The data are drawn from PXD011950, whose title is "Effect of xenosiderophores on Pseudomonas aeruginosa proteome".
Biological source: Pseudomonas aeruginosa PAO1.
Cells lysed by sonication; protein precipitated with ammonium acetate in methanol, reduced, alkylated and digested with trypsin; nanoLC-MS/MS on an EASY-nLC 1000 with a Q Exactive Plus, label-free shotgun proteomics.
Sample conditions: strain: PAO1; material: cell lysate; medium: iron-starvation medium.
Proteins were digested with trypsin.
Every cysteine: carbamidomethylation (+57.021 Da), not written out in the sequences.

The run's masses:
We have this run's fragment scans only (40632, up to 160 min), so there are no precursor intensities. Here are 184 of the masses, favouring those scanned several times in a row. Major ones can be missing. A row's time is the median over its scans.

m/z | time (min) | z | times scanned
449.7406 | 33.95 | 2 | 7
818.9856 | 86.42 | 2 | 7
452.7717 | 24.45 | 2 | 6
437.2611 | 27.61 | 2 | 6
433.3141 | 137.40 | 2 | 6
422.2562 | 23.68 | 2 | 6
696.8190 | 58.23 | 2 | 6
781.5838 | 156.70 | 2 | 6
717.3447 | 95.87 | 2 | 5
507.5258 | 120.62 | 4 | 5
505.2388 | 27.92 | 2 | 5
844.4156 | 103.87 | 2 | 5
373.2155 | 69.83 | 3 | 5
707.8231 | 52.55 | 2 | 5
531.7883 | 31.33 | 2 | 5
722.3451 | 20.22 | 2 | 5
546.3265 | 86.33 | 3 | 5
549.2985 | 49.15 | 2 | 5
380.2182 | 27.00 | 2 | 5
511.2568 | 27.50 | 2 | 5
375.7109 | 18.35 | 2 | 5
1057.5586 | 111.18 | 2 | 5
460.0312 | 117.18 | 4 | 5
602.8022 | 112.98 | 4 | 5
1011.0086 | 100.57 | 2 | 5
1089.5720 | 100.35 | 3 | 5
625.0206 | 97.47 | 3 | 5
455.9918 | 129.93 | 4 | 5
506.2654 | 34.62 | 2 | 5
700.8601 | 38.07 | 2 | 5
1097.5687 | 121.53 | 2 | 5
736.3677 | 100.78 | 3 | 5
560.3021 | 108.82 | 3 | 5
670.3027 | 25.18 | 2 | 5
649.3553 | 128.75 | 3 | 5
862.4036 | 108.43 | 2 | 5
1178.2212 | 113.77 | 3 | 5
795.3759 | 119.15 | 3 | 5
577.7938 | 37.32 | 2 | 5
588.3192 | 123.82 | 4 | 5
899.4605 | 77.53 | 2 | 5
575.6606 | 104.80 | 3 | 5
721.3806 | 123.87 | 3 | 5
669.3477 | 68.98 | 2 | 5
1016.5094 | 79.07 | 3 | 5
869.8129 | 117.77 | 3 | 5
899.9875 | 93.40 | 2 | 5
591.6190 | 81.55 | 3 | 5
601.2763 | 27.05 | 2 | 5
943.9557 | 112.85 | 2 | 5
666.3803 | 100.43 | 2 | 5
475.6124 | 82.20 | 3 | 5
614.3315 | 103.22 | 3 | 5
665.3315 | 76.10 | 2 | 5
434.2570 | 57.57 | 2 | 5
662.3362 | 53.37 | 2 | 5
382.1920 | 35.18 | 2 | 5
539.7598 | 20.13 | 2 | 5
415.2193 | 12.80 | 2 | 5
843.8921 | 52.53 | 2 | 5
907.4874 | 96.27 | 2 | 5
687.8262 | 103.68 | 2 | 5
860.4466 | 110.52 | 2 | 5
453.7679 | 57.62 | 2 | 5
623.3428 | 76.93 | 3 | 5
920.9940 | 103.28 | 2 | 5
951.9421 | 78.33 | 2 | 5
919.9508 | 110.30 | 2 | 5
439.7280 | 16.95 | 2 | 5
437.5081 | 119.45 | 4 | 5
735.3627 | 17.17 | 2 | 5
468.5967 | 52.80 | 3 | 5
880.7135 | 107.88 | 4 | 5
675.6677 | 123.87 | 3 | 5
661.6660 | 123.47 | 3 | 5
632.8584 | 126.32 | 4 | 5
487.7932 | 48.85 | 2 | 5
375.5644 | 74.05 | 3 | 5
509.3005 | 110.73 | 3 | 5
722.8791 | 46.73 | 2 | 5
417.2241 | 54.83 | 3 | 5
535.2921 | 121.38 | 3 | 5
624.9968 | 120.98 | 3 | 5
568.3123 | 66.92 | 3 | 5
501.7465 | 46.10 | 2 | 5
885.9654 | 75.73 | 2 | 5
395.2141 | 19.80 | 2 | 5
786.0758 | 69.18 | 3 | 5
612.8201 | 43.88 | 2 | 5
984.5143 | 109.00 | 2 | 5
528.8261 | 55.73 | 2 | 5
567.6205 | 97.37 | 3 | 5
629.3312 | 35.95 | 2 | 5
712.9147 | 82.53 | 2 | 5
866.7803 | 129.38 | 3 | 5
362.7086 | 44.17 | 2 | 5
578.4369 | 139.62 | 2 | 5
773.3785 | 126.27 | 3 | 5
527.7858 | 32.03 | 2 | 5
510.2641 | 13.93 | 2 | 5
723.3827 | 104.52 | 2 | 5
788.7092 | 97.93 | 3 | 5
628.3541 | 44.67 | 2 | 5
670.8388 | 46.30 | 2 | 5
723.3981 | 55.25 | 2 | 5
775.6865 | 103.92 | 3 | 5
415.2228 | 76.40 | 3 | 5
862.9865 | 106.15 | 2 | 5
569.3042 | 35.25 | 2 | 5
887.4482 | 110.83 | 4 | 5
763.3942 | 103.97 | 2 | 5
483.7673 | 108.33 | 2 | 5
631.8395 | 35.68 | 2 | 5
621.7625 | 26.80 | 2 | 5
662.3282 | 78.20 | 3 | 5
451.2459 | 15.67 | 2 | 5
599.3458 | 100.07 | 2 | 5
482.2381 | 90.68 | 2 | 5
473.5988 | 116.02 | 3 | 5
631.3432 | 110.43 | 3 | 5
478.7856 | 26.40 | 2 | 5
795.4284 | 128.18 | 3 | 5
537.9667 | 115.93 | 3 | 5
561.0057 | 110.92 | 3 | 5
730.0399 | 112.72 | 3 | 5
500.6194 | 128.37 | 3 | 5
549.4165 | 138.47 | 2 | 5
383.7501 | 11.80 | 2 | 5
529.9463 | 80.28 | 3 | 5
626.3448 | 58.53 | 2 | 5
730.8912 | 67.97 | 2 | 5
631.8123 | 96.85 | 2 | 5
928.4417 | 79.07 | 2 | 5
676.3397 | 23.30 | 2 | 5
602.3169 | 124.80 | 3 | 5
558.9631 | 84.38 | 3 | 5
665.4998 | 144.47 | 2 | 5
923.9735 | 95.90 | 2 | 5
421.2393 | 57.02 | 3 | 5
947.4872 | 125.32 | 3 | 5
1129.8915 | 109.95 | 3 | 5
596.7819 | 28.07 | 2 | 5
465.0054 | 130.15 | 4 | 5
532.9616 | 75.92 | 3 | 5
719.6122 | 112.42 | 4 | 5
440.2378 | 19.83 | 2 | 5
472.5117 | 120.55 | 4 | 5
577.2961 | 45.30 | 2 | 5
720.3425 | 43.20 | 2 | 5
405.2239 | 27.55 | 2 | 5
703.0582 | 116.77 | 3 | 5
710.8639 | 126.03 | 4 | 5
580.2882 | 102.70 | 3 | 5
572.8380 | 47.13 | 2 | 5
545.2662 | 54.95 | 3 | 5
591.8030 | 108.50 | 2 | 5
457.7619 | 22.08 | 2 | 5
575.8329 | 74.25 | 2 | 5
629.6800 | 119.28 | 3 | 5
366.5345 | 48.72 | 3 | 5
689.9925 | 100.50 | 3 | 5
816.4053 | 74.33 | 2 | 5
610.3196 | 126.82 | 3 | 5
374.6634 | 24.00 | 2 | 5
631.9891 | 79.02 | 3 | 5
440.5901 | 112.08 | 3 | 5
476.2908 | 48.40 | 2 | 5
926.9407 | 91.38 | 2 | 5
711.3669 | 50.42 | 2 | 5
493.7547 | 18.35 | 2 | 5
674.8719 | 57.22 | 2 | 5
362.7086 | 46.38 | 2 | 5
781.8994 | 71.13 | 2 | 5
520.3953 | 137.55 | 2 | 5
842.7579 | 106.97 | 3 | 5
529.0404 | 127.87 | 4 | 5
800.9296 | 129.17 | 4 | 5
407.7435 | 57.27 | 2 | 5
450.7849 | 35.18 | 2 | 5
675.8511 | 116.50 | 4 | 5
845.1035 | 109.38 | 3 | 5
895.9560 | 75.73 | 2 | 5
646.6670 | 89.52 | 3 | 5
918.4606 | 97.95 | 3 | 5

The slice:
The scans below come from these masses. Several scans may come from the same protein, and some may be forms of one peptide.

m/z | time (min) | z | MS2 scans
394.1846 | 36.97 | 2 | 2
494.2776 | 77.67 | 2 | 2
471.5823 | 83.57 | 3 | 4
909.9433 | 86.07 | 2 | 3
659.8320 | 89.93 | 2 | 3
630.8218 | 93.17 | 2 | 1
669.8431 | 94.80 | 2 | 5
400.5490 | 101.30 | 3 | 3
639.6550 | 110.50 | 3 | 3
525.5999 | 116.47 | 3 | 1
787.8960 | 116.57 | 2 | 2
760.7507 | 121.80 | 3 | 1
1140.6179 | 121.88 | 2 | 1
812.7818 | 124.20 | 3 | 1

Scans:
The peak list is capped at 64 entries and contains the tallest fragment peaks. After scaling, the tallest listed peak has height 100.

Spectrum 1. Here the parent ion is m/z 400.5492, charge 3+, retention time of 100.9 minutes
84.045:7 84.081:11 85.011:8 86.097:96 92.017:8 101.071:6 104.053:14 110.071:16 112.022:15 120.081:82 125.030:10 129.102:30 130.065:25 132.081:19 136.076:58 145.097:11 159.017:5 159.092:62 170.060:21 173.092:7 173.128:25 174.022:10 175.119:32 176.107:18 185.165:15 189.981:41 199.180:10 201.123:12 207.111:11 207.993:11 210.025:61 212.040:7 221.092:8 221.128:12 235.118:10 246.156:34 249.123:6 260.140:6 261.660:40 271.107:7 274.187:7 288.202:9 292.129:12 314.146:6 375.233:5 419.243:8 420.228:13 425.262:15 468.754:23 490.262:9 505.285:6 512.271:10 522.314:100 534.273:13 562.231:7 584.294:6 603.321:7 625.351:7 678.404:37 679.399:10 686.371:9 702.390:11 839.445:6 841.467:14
Assignment: WTAYGVPHIR (confidence 99%)
Peak annotations:
86.10 → Imm-L/I
110.07 → Imm-H
136.08 → Imm-Y
159.09 → Imm-W
175.12 → y(1)
260.14 → a(2)
261.66 → y(4)(2+)
288.20 → y(2)
292.13 → int. AYG
425.26 → y(3)
505.29 → y(4)-NH3
522.31 → y(4)
678.40 → y(6)
841.47 → y(7)

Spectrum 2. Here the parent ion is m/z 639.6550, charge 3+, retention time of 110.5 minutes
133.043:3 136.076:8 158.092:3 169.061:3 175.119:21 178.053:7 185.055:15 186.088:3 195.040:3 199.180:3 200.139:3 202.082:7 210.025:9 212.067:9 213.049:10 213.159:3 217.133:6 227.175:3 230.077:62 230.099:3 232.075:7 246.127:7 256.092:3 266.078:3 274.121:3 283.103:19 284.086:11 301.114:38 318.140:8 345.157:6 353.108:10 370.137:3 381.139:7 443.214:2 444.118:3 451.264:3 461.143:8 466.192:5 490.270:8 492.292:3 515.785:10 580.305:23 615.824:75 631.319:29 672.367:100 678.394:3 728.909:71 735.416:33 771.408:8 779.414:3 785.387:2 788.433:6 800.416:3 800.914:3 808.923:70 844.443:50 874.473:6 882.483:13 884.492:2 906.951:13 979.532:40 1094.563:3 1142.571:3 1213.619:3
Assignment: DNACLLAEEIVTARGER (confidence 99%)
Peak annotations:
133.04 → Imm-C(cam)
158.09 → y(1)-NH3
175.12 → y(1)
186.09 → int. NA
199.18 → int. LL-CO
202.08 → a(2)
212.07 → b(2)-H2O
213.05 → b(2)-NH3
213.16 → int. IV
227.18 → int. LL
230.08 → b(2)
232.08 → int. AC
246.13 → int. CL-CO
274.12 → int. CL
283.10 → b(3)-H2O
284.09 → b(3)-NH3
301.11 → b(3)
345.16 → int. ACL
443.21 → int. LAEE
444.12 → b(4)-NH3
451.26 → y(8)(2+)
461.14 → b(4)
515.79 → y(9)(2+)
580.31 → y(10)(2+)
615.82 → y(11)(2+)
672.37 → y(12)(2+)
728.91 → y(13)(2+)
771.41 → y(7)-NH3
788.43 → y(7)
800.42 → y(14)-NH3(2+)
800.91 → y(14)-NH3(2+) isotope
808.92 → y(14)(2+)
844.44 → y(15)(2+)
884.49 → y(8)-NH3
1142.57 → y(10)-NH3
1213.62 → y(11)-NH3

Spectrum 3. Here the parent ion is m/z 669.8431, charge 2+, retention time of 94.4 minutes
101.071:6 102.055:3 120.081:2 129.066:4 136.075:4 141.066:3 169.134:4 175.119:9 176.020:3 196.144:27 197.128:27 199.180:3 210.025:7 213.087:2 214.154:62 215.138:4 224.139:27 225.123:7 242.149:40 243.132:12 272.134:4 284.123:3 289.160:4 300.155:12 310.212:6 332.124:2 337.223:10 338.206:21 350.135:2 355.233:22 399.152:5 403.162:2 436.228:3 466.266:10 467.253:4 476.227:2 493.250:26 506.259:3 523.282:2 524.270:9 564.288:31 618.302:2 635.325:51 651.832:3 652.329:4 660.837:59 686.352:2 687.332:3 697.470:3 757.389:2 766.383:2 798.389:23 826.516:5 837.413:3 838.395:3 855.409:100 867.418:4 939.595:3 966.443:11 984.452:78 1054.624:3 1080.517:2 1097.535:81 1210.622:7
Assignment: QLLEGYAAGFNR (confidence 99%)
Peak annotations:
101.07 → a(1)
102.06 → Imm-E
120.08 → Imm-F
129.07 → int. AG
136.08 → Imm-Y
175.12 → y(1)
214.15 → a(2)
215.14 → int. LE-CO
224.14 → b(2)-H2O
225.12 → b(2)-NH3
242.15 → b(2)
243.13 → int. LE
272.13 → y(2)-NH3
289.16 → y(2)
300.16 → int. LEG
332.12 → int. EGY-H2O
337.22 → b(3)-H2O
338.21 → b(3)-NH3
350.14 → int. EGY
355.23 → b(3)
436.23 → y(3)
466.27 → b(4)-H2O
467.25 → b(4)-NH3
476.23 → y(4)-NH3
493.25 → y(4)
523.28 → b(5)-H2O
524.27 → b(5)-NH3
564.29 → y(5)
618.30 → y(6)-NH3
635.33 → y(6)
660.84 → p-H2O(2+)
686.35 → b(6)-H2O
687.33 → b(6)-NH3
757.39 → b(7)-H2O
798.39 → y(7)
855.41 → y(8)
966.44 → y(9)-H2O
984.45 → y(9)
1080.52 → y(10)-NH3
1097.54 → y(10)
1210.62 → y(11)

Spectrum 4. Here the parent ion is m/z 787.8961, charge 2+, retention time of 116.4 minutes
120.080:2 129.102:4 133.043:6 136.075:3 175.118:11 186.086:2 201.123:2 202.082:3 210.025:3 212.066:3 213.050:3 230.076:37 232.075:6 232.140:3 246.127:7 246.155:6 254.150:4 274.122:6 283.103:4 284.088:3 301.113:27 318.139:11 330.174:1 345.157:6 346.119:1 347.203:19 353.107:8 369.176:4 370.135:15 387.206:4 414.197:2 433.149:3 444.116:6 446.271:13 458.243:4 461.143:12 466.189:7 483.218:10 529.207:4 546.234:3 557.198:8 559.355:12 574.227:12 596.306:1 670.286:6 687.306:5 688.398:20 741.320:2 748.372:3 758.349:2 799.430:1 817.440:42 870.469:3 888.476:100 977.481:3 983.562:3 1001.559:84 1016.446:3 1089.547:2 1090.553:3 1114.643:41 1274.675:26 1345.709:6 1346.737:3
Relative to scan 2, this peptide measures about 342.17 Da lighter. Shared peaks include that scan's b(2), b(3), b(4) and y(1). Shifted by that mass: that scan's y(7) to 446.27 (y(4) here).
Assignment: DNACLLAEEIVTAR (confidence 99%)
Peak annotations:
133.04 → Imm-C(cam)
175.12 → y(1)
186.09 → int. NA
201.12 → int. VT
202.08 → a(2)
212.07 → b(2)-H2O
213.05 → b(2)-NH3
230.08 → b(2)
232.08 → int. AC
246.13 → int. CL-CO
246.16 → y(2)
274.12 → int. CL
283.10 → b(3)-H2O
284.09 → b(3)-NH3
301.11 → b(3)
330.17 → y(3)-NH3
345.16 → int. ACL
346.12 → int. NAC
347.20 → y(3)
387.21 → int. CLL
433.15 → a(4)
444.12 → b(4)-NH3
446.27 → y(4)
458.24 → int. ACLL
461.14 → b(4)
546.23 → a(5)
557.20 → b(5)-NH3
559.36 → y(5)
574.23 → b(5)
670.29 → b(6)-NH3
687.31 → b(6)
688.40 → y(6)
741.32 → b(7)-NH3
758.35 → b(7)
799.43 → y(7)-H2O
817.44 → y(7)
870.47 → y(8)-H2O
888.48 → y(8)
1001.56 → y(9)
1114.64 → y(10)
1274.68 → y(11)
1345.71 → y(12)

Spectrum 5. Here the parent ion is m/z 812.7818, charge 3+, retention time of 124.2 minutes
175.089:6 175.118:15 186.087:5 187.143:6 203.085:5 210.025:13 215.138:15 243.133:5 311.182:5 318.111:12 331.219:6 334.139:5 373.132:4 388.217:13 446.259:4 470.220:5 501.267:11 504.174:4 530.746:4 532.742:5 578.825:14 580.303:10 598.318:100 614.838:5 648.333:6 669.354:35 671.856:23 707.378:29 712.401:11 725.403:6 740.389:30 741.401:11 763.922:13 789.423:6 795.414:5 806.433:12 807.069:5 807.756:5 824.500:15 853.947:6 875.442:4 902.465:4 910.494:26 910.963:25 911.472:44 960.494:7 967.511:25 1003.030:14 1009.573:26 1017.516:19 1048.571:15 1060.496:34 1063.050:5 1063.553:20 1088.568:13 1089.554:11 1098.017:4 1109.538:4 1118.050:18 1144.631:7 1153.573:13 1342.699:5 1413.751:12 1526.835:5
Assignment: RLLVEGGVGQFADALVAAAPPGAEK (confidence 90%)
Peak annotations:
186.09 → int. GQ
334.14 → int. FAD
501.27 → y(5)
578.83 → b(11)(2+)
580.30 → y(6)-H2O
598.32 → y(6)
669.35 → y(7)
671.86 → b(13)(2+)
707.38 → b(14)(2+)
740.39 → y(8)
763.92 → b(15)(2+)
824.50 → b(8)
910.49 → y(10)
1009.57 → b(10)
1342.70 → b(13)
1413.75 → b(14)
1526.84 → b(15)

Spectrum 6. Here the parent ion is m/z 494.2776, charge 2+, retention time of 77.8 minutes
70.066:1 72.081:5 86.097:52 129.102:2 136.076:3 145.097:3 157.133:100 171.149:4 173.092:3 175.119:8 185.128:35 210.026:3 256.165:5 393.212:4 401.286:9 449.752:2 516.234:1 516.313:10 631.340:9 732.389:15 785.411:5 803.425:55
Assignment: AIATDDLLR (confidence 99%)
Peak annotations:
86.10 → Imm-L/I
145.10 → int. AT-CO
157.13 → a(2)
173.09 → int. AT
175.12 → y(1)
185.13 → b(2)
256.17 → b(3)
393.21 → y(7)-H2O(2+)
401.29 → y(3)
449.75 → y(8)-H2O(2+)
516.31 → y(4)
631.34 → y(5)
732.39 → y(6)
785.41 → y(7)-H2O
803.43 → y(7)

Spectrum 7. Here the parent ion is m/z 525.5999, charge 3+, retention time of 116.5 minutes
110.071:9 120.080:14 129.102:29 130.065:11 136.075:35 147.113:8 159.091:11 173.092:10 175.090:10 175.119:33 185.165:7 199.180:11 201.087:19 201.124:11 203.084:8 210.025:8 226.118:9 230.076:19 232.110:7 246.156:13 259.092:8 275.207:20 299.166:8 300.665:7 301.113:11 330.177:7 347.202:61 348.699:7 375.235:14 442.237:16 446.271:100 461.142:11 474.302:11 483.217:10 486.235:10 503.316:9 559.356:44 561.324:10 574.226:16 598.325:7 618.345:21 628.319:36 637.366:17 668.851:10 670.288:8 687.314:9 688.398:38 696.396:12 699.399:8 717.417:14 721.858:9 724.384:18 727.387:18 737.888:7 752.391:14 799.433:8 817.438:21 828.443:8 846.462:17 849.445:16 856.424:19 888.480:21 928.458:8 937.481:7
The same neutral mass as scan 4, at another charge and at about the same time. Recurring here: that scan's y(1), y(2), y(3), y(4), y(5), y(6), y(7) and y(8).
Assignment: DNACLLAEEIVTAR (confidence 99%)
Peak annotations:
173.09 → int. TA
175.12 → y(1)
201.09 → int. AE
201.12 → int. VT
230.08 → b(2)
246.16 → y(2)
259.09 → int. EE
301.11 → b(3)
330.18 → y(3)-NH3
347.20 → y(3)
446.27 → y(4)
461.14 → b(4)
559.36 → y(5)
574.23 → b(5)
670.29 → b(6)-NH3
687.31 → b(6)
688.40 → y(6)
799.43 → y(7)-H2O
817.44 → y(7)
888.48 → y(8)
Probable second peptide in the scan: VHRPAYPDYVSIR, charge 3, m/z 524.95; its peaks: y(3) 375.24, y(4) 474.30, b(5) 561.32, y(5) 637.37, b(6) 724.38, y(6) 752.39, y(7) 849.45

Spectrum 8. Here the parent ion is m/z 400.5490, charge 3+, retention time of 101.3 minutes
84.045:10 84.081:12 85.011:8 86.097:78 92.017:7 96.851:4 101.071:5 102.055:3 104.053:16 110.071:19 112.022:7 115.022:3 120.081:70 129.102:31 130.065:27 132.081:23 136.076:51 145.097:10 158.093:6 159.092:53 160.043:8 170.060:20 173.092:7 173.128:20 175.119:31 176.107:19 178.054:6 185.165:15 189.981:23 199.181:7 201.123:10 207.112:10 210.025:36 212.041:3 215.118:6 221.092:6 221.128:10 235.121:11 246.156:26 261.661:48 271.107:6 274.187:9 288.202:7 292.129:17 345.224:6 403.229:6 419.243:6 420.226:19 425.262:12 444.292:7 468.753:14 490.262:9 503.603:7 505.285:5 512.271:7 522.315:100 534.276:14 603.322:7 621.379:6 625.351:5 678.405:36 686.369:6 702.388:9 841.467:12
The same precursor as scan 1 and at about the same time. Shared peaks include scan 1's y(1), y(2), y(3), y(4), y(4)(2+), y(6) and y(7).
Assignment: WTAYGVPHIR (confidence 99%)
Peak annotations:
86.10 → Imm-L/I
110.07 → Imm-H
136.08 → Imm-Y
145.10 → int. TA-CO
158.09 → y(1)-NH3
159.09 → Imm-W
173.09 → int. TA
175.12 → y(1)
221.09 → int. YG
235.12 → int. PH
261.66 → y(4)(2+)
288.20 → y(2)
292.13 → int. AYG
425.26 → y(3)
505.29 → y(4)-NH3
522.32 → y(4)
621.38 → y(5)
678.41 → y(6)
841.47 → y(7)

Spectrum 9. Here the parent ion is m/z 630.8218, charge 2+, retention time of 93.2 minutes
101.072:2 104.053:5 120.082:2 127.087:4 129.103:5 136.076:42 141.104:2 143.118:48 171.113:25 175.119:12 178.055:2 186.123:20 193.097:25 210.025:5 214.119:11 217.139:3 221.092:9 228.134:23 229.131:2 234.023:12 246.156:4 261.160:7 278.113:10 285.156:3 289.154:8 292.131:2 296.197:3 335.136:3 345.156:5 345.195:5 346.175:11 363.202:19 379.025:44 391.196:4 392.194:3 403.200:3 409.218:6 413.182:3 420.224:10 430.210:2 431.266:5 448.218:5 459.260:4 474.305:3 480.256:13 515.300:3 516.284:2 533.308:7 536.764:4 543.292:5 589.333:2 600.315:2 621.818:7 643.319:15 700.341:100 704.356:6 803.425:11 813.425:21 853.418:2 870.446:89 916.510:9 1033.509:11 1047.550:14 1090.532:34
Assignment: GLGYGIGYAYAR (confidence 99%)
Peak annotations:
136.08 → Imm-Y
143.12 → a(2)
171.11 → b(2)
175.12 → y(1)
193.10 → int. GY-CO
221.09 → int. GY
228.13 → b(3)
229.13 → y(2)-NH3
246.16 → y(2)
278.11 → int. GYG
292.13 → int. GYA
363.20 → a(4)
391.20 → b(4)
392.19 → y(3)-NH3
409.22 → y(3)
420.22 → a(5)
430.21 → b(5)-H2O
448.22 → b(5)
480.26 → y(4)
543.29 → b(6)-H2O
600.32 → b(7)-H2O
621.82 → p-H2O(2+)
643.32 → y(5)
700.34 → y(6)
813.43 → y(7)
853.42 → y(8)-NH3
870.45 → y(8)
1033.51 → y(9)
1090.53 → y(10)
Probable second peptide in the scan: NVMLVDDSIVR, charge 2, m/z 630.83; its peaks: b(2) 214.12, b(3) 345.16, y(4) 474.31, y(5) 589.33, y(6) 704.36, y(7) 803.43, y(8) 916.51, y(9) 1047.55

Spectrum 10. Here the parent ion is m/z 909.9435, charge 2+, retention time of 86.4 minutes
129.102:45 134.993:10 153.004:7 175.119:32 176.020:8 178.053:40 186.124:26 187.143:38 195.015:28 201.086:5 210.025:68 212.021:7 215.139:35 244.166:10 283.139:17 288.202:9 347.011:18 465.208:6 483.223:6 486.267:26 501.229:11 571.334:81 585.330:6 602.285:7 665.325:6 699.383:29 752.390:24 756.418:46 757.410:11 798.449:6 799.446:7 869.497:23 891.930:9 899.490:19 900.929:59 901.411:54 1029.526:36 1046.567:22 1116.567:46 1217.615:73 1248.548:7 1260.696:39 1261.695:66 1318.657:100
Assignment: EADGKTTSCLGQPWLR (confidence 99%)
Peak annotations:
175.12 → y(1)
186.12 → int. GK
201.09 → b(2)
283.14 → int. GQP
288.20 → y(2)
483.22 → b(5)-H2O
501.23 → b(5)
571.33 → y(4)
752.39 → y(13)(2+)
756.42 → y(6)
869.50 → y(7)
900.93 → p-H2O(2+)
1029.53 → y(8)
1116.57 → y(9)
1217.62 → y(10)
1248.55 → b(12)
1318.66 → y(11)

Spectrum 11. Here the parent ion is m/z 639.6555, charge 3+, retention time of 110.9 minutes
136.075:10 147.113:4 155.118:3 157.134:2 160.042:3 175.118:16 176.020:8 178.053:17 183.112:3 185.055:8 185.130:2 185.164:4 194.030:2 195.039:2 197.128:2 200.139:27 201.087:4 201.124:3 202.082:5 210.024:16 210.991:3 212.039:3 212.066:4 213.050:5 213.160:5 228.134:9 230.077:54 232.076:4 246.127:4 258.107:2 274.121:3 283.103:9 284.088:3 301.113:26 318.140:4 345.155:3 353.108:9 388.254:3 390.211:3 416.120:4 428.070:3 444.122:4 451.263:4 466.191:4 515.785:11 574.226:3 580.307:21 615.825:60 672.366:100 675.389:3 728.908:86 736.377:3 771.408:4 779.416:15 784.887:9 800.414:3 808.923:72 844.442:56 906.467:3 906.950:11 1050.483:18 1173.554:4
Same precursor as scan 2 and at about the same time. The peaks in common include scan 2's y(8)(2+), y(9)(2+), y(10)(2+), y(11)(2+), y(12)(2+), y(13)(2+), y(14)(2+) and y(15)(2+).
Assignment: DNACLLAEEIVTARGER (confidence 99%)
Peak annotations:
157.13 → int. LA-CO
175.12 → y(1)
183.11 → int. VT-H2O
185.13 → int. LA
185.16 → int. IV-CO
201.09 → int. AE
201.12 → int. VT
202.08 → a(2)
212.07 → b(2)-H2O
213.05 → b(2)-NH3
213.16 → int. IV
230.08 → b(2)
232.08 → int. AC
246.13 → int. CL-CO
274.12 → int. CL
283.10 → b(3)-H2O
284.09 → b(3)-NH3
301.11 → b(3)
444.12 → b(4)-NH3
451.26 → y(8)(2+)
515.79 → y(9)(2+)
574.23 → b(5)
580.31 → y(10)(2+)
615.83 → y(11)(2+)
672.37 → y(12)(2+)
728.91 → y(13)(2+)
771.41 → y(7)-NH3
800.41 → y(14)-NH3(2+)
808.92 → y(14)(2+)
844.44 → y(15)(2+)

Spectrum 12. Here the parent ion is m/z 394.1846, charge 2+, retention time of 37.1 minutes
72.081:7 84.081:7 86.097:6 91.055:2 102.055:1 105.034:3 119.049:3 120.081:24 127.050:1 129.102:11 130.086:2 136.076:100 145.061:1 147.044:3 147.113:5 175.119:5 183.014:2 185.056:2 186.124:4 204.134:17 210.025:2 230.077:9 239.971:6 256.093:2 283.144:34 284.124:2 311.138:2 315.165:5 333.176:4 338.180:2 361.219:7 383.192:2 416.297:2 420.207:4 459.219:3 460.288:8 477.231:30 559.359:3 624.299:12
Assignment: YFGSEGK (confidence 99%)
Peak annotations:
84.08 → Imm-K-NH3
102.06 → Imm-E
120.08 → Imm-F
127.05 → int. GS-H2O
129.10 → y(1)-H2O
130.09 → y(1)-NH3
136.08 → Imm-Y
145.06 → int. GS
147.11 → y(1)
186.12 → y(2)-H2O
204.13 → y(2)
283.14 → a(2)
311.14 → b(2)
315.17 → y(3)-H2O
333.18 → y(3)
420.21 → y(4)
459.22 → y(5)-H2O
477.23 → y(5)
624.30 → y(6)

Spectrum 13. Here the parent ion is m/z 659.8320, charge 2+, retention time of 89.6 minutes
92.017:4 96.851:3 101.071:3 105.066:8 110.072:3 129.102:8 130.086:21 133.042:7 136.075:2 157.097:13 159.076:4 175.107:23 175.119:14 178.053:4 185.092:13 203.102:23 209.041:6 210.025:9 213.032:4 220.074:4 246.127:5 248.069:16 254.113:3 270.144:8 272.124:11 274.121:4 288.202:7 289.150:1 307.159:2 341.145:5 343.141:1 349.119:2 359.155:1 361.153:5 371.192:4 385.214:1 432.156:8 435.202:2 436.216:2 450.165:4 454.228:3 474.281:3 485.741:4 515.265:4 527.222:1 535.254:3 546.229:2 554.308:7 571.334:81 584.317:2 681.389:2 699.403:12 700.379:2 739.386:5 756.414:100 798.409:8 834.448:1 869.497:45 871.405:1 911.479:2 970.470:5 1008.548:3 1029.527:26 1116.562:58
Against scan 10, this peptide measures about 500.22 Da lighter. Recurring here: that scan's y(1), y(2), y(4), y(6), y(7), y(8) and y(9).
Assignment: TTSCLGQPWLR (confidence 99%)
Peak annotations:
101.07 → Imm-Q
133.04 → Imm-C(cam)
175.11 → a(2)
175.12 → y(1)
185.09 → b(2)-H2O
203.10 → b(2)
220.07 → int. SC-CO
246.13 → int. CL-CO
248.07 → int. SC
272.12 → b(3)-H2O
274.12 → int. CL
288.20 → y(2)
343.14 → int. SCL-H2O
349.12 → int. TSC
361.15 → int. SCL
432.16 → b(4)-H2O
450.17 → b(4)
474.28 → y(3)
515.27 → y(8)(2+)
554.31 → y(4)-NH3
571.33 → y(4)
739.39 → y(6)-NH3
756.41 → y(6)
869.50 → y(7)
1029.53 → y(8)
1116.56 → y(9)

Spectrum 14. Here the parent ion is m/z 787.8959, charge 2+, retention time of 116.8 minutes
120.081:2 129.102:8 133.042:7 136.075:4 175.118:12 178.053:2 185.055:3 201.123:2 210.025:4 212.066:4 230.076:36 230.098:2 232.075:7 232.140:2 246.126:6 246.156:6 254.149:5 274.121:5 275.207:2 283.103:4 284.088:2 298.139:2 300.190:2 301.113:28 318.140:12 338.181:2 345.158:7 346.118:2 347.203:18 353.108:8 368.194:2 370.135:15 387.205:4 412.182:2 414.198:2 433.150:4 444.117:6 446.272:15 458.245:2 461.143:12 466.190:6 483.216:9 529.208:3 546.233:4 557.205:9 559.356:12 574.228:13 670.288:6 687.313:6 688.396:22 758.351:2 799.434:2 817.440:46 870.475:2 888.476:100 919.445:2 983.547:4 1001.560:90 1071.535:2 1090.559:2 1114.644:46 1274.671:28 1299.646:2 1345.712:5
The same precursor as scan 4 and at about the same time. The peaks in common include that scan's y(5), y(6), y(7), y(8), y(9), y(10), y(11) and y(12).
Assignment: DNACLLAEEIVTAR (confidence 99%)
Peak annotations:
133.04 → Imm-C(cam)
175.12 → y(1)
201.12 → int. VT
212.07 → b(2)-H2O
230.08 → b(2)
232.08 → int. AC
246.13 → int. CL-CO
246.16 → y(2)
274.12 → int. CL
283.10 → b(3)-H2O
284.09 → b(3)-NH3
301.11 → b(3)
345.16 → int. ACL
346.12 → int. NAC
347.20 → y(3)
387.21 → int. CLL
433.15 → a(4)
444.12 → b(4)-NH3
446.27 → y(4)
458.25 → int. ACLL
461.14 → b(4)
546.23 → a(5)
557.21 → b(5)-NH3
559.36 → y(5)
574.23 → b(5)
670.29 → b(6)-NH3
687.31 → b(6)
688.40 → y(6)
758.35 → b(7)
799.43 → y(7)-H2O
817.44 → y(7)
888.48 → y(8)
983.55 → y(9)-H2O
1001.56 → y(9)
1114.64 → y(10)
1274.67 → y(11)
1345.71 → y(12)

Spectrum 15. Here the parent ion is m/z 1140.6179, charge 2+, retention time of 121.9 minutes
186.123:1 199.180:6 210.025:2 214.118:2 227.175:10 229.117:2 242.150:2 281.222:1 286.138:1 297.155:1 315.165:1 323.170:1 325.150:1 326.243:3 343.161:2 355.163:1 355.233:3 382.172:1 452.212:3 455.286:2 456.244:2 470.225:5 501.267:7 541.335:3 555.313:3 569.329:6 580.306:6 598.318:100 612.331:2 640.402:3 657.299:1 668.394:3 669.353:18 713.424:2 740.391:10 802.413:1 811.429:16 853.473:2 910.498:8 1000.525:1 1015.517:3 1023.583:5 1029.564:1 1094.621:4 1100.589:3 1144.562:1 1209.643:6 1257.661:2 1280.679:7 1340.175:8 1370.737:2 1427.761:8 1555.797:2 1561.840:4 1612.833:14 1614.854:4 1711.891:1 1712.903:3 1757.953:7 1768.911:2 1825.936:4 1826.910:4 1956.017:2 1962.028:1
Compared with scan 5, the neutral mass is about 156.10 Da lighter. The peaks in common include that scan's y(5), y(6), y(7), y(8) and y(10). Moved by the same mass: scan 5's b(8) to 668.39 (b(7) here), b(10) to 853.47 (b(9) here), b(14) to 1257.66 (b(13) here), b(15) to 1370.74 (b(14) here).
Assignment: LLVEGGVGQFADALVAAAPPGAEK (confidence 99%)
Peak annotations:
199.18 → a(2)
214.12 → int. GGV
227.18 → b(2)
229.12 → int. VE
242.15 → int. VAA
286.14 → int. VEG
323.17 → int. APPG
326.24 → b(3)
343.16 → int. VEGG
355.16 → int. PGAE
452.21 → int. PPGAE
455.29 → b(4)
501.27 → y(5)
541.34 → a(6)
569.33 → b(6)
580.31 → y(6)-H2O
598.32 → y(6)
640.40 → a(7)
668.39 → b(7)
669.35 → y(7)
740.39 → y(8)
811.43 → y(9)
853.47 → b(9)
910.50 → y(10)
1023.58 → y(11)
1094.62 → y(12)
1209.64 → y(13)
1257.66 → b(13)
1280.68 → y(14)
1370.74 → b(14)
1427.76 → y(15)
1555.80 → y(16)
1612.83 → y(17)
1711.89 → y(18)
1768.91 → y(19)
1825.94 → y(20)
Probable second peptide in the scan: LLQMSGIPEAEGYAGFPVGGSFLATTNPDVVKR, charge 3, m/z 1141.26; its peaks: b(3) 355.23, y(6) 713.42, y(9) 1029.56, y(17) 1757.95, y(19) 1962.03

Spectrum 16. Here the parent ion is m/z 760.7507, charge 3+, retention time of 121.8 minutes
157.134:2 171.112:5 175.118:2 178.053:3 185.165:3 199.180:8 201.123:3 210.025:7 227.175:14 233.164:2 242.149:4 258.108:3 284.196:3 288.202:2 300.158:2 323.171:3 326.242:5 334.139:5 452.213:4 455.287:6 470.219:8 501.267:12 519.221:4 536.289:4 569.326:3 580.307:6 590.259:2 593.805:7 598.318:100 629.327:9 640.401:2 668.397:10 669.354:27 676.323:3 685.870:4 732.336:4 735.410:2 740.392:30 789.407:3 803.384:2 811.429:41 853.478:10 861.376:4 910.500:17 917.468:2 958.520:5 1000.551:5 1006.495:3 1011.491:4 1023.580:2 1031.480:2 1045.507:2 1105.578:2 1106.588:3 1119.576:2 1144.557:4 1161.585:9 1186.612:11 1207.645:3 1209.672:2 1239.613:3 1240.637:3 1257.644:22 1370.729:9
Same neutral mass as scan 15, at another charge and at about the same time. Recurring here: that scan's b(14), y(5), y(6), y(7), y(8), y(9), y(10) and y(11).
Assignment: LLVEGGVGQFADALVAAAPPGAEK (confidence 90%)
Peak annotations:
171.11 → int. VA
199.18 → a(2)
227.18 → b(2)
242.15 → int. VAA
258.11 → int. ADA
284.20 → int. ALV
323.17 → int. APPG
326.24 → b(3)
334.14 → int. FAD
452.21 → int. PPGAE
455.29 → b(4)
501.27 → y(5)
569.33 → b(6)
580.31 → y(6)-H2O
598.32 → y(6)
640.40 → a(7)
668.40 → b(7)
669.35 → y(7)
740.39 → y(8)
811.43 → y(9)
853.48 → b(9)
910.50 → y(10)
1000.55 → b(10)
1023.58 → y(11)
1186.61 → b(12)
1240.64 → b(13)-NH3
1257.64 → b(13)
1370.73 → b(14)

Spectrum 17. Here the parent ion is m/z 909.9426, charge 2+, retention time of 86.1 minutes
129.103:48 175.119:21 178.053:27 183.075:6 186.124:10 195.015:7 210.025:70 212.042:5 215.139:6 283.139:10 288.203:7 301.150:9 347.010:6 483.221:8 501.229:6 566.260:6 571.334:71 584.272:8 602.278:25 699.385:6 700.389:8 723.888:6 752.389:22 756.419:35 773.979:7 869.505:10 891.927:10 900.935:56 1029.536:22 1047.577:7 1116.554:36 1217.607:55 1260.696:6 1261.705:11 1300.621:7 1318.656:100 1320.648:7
Same precursor as scan 10 and at about the same time. Shared peaks include that scan's y(4), y(6), y(7), y(8), y(9), y(10), y(11) and y(13)(2+).
Assignment: EADGKTTSCLGQPWLR (confidence 99%)
Peak annotations:
175.12 → y(1)
183.08 → b(2)-H2O
186.12 → int. GK
283.14 → int. GQP
288.20 → y(2)
301.15 → int. DGK
483.22 → b(5)-H2O
501.23 → b(5)
571.33 → y(4)
584.27 → b(6)-H2O
602.28 → b(6)
699.39 → y(5)
723.89 → y(12)(2+)
752.39 → y(13)(2+)
756.42 → y(6)
869.51 → y(7)
900.94 → p-H2O(2+)
1029.54 → y(8)
1116.55 → y(9)
1217.61 → y(10)
1318.66 → y(11)

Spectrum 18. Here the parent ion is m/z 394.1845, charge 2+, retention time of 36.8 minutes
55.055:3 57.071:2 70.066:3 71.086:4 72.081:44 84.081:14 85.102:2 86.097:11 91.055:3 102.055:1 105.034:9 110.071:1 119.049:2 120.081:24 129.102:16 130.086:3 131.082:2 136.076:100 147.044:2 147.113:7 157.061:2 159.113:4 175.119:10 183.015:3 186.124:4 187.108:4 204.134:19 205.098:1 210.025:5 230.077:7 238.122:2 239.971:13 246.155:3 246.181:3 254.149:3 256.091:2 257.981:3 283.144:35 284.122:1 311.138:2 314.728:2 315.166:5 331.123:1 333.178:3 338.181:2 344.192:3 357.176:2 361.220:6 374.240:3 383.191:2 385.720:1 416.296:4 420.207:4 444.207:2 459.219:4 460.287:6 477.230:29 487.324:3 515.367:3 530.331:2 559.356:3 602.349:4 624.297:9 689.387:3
The same precursor as scan 12 and at about the same time. Recurring here: that scan's b(2), y(1), y(2), y(3), y(4), y(5) and y(6).
Assignment: YFGSEGK (confidence 99%)
Peak annotations:
84.08 → Imm-K-NH3
102.06 → Imm-E
120.08 → Imm-F
129.10 → y(1)-H2O
130.09 → y(1)-NH3
136.08 → Imm-Y
147.11 → y(1)
186.12 → y(2)-H2O
187.11 → y(2)-NH3
204.13 → y(2)
205.10 → int. FG
283.14 → a(2)
311.14 → b(2)
315.17 → y(3)-H2O
331.12 → int. GSEG
333.18 → y(3)
420.21 → y(4)
459.22 → y(5)-H2O
477.23 → y(5)
624.30 → y(6)

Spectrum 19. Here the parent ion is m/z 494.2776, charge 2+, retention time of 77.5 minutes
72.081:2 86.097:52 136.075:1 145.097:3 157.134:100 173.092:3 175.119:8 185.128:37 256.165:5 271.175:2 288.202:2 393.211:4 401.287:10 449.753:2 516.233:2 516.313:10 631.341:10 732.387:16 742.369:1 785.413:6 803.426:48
Same precursor as scan 6 and at about the same time. The peaks in common include scan 6's b(2), b(3), y(1), y(3), y(4), y(5), y(6) and y(7).
Assignment: AIATDDLLR (confidence 99%)
Peak annotations:
86.10 → Imm-L/I
145.10 → int. AT-CO
157.13 → a(2)
173.09 → int. AT
175.12 → y(1)
185.13 → b(2)
256.17 → b(3)
271.18 → y(2)-NH3
288.20 → y(2)
393.21 → y(7)-H2O(2+)
401.29 → y(3)
449.75 → y(8)-H2O(2+)
516.31 → y(4)
631.34 → y(5)
732.39 → y(6)
785.41 → y(7)-H2O
803.43 → y(7)

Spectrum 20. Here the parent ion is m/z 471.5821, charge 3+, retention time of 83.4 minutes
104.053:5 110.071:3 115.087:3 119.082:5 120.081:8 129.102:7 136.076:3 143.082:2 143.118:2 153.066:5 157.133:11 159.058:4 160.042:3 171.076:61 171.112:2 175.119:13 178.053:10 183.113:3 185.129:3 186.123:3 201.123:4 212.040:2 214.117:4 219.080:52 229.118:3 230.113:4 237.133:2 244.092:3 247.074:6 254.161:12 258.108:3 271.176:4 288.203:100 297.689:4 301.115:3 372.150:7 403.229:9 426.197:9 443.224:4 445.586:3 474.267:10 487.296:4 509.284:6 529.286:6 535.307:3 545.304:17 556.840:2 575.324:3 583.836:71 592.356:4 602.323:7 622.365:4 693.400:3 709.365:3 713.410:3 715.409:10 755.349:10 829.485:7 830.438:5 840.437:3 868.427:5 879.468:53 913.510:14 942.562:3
Assignment: DMPRPTGLAADIR (confidence 99%)
Peak annotations:
104.05 → Imm-M
115.09 → int. AA-CO
143.08 → int. AA
143.12 → int. GL-CO
157.13 → int. LA-CO
171.11 → int. GL
175.12 → y(1)
185.13 → int. LA
201.12 → int. DI-CO
219.08 → a(2)
229.12 → int. DI
247.07 → b(2)
254.16 → int. PR
258.11 → int. AAD
271.18 → y(2)-NH3
288.20 → y(2)
403.23 → y(3)
474.27 → y(4)
509.28 → int. PRPTG
535.31 → y(10)(2+)
545.30 → y(5)
575.32 → y(11)-NH3(2+)
583.84 → y(11)(2+)
622.37 → int. PRPTGL
715.41 → y(7)
755.35 → b(7)
840.44 → a(8)
868.43 → b(8)
913.51 → y(9)

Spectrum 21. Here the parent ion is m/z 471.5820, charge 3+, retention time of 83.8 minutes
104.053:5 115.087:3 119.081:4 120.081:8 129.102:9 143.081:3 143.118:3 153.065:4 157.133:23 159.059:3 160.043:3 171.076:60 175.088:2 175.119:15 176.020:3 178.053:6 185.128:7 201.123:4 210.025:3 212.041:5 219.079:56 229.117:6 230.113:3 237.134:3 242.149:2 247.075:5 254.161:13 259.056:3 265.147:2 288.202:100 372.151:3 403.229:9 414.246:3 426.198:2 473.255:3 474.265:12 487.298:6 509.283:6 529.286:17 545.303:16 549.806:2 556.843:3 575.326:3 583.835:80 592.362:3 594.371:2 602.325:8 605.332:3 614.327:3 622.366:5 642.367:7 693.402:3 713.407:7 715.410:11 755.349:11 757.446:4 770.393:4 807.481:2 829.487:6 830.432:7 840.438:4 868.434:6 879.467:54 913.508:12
The same precursor as scan 20 and at about the same time. Recurring here: that scan's y(1), y(2), y(3), y(4), y(5), y(7), y(9) and y(11)(2+).
Assignment: DMPRPTGLAADIR (confidence 99%)
Peak annotations:
104.05 → Imm-M
115.09 → int. AA-CO
143.08 → int. AA
157.13 → int. LA-CO
175.12 → y(1)
185.13 → int. LA
201.12 → int. DI-CO
219.08 → a(2)
229.12 → int. DI
242.15 → int. GLA
247.08 → b(2)
254.16 → int. PR
288.20 → y(2)
403.23 → y(3)
474.27 → y(4)
509.28 → int. PRPTG
545.30 → y(5)
575.33 → y(11)-NH3(2+)
583.84 → y(11)(2+)
622.37 → int. PRPTGL
715.41 → y(7)
755.35 → b(7)
840.44 → a(8)
868.43 → b(8)
913.51 → y(9)

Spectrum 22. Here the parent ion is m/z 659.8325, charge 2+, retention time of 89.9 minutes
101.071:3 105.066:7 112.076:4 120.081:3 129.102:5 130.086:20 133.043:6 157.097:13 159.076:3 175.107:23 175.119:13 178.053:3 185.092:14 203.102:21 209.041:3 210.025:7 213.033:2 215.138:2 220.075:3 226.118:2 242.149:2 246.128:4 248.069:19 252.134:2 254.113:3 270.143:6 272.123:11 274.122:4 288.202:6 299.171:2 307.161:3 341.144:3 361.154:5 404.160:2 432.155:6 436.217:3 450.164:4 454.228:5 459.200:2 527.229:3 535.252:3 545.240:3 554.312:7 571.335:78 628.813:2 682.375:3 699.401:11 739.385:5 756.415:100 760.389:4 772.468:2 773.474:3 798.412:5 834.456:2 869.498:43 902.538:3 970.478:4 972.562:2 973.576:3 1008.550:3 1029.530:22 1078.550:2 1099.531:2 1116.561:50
The same precursor as scan 13 and at about the same time. The peaks in common include that scan's b(4), y(1), y(2), y(4), y(6), y(7), y(8) and y(9).
Assignment: TTSCLGQPWLR (confidence 99%)
Peak annotations:
101.07 → Imm-Q
133.04 → Imm-C(cam)
175.11 → a(2)
175.12 → y(1)
185.09 → b(2)-H2O
203.10 → b(2)
220.08 → int. SC-CO
226.12 → int. QP
246.13 → int. CL-CO
248.07 → int. SC
272.12 → b(3)-H2O
274.12 → int. CL
288.20 → y(2)
299.17 → int. LGQ
361.15 → int. SCL
432.16 → b(4)-H2O
450.16 → b(4)
459.20 → int. CLGQ
545.24 → b(5)-H2O
554.31 → y(4)-NH3
571.34 → y(4)
739.39 → y(6)-NH3
756.42 → y(6)
869.50 → y(7)
1029.53 → y(8)
1099.53 → y(9)-NH3
1116.56 → y(9)

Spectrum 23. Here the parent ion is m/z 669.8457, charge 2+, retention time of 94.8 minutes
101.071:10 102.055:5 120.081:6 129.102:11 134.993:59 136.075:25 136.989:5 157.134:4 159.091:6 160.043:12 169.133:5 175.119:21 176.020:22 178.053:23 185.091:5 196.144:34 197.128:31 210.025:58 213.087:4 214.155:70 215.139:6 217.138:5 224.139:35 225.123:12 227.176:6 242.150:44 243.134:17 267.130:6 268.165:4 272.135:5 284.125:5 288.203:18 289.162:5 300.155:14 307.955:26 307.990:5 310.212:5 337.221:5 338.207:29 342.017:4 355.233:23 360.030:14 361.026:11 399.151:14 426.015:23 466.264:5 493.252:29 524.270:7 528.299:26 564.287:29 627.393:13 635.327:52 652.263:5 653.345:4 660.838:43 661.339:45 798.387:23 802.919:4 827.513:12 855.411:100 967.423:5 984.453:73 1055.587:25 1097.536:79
Same precursor as scan 3 and at about the same time. Shared peaks include scan 3's y(2), y(4), y(5), y(6), y(7), y(8), y(9) and y(10).
Assignment: QLLEGYAAGFNR (confidence 99%)
Peak annotations:
101.07 → a(1)
102.06 → Imm-E
120.08 → Imm-F
136.08 → Imm-Y
175.12 → y(1)
214.16 → a(2)
215.14 → int. LE-CO
224.14 → b(2)-H2O
225.12 → b(2)-NH3
227.18 → int. LL
242.15 → b(2)
243.13 → int. LE
272.14 → y(2)-NH3
289.16 → y(2)
300.16 → int. LEG
337.22 → b(3)-H2O
338.21 → b(3)-NH3
355.23 → b(3)
466.26 → b(4)-H2O
493.25 → y(4)
524.27 → b(5)-NH3
564.29 → y(5)
635.33 → y(6)
660.84 → p-H2O(2+)
661.34 → p-H2O(2+) isotope
798.39 → y(7)
855.41 → y(8)
967.42 → y(9)-NH3
984.45 → y(9)
1097.54 → y(10)

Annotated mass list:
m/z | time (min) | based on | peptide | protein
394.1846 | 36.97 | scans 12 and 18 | YFGSEGK | pvdQ
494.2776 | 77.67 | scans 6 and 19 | AIATDDLLR | pvdQ
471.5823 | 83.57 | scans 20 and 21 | DMPRPTGLAADIR | pvdQ
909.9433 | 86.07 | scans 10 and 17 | EADGKTTSCLGQPWLR | pvdQ
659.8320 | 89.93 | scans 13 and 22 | TTSCLGQPWLR | pvdQ
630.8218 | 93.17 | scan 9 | GLGYGIGYAYAR | pvdQ
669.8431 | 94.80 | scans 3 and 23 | QLLEGYAAGFNR | pvdQ
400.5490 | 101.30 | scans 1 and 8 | WTAYGVPHIR | pvdQ
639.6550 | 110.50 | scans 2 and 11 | DNACLLAEEIVTARGER | pvdQ
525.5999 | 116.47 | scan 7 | DNACLLAEEIVTAR | pvdQ
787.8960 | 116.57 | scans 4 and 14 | DNACLLAEEIVTAR | pvdQ
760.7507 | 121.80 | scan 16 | LLVEGGVGQFADALVAAAPPGAEK | pvdQ
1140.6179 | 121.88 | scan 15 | LLVEGGVGQFADALVAAAPPGAEK | pvdQ
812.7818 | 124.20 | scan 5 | RLLVEGGVGQFADALVAAAPPGAEK | pvdQ

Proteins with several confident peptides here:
- Scans 1, 2, 3, 4, 5, 6, 7, 8, 9, 10, 11, 12, 13, 14, 15, 16, 17, 18, 19, 20, 21, 22 and 23: 12 peptides of Acyl-homoserine lactone acylase PvdQ (pvdQ, Q9I194). These scans cover residues 24-46, 52-80, 83-89, 125-136, 140-164 and 168-192 of its 762 residues.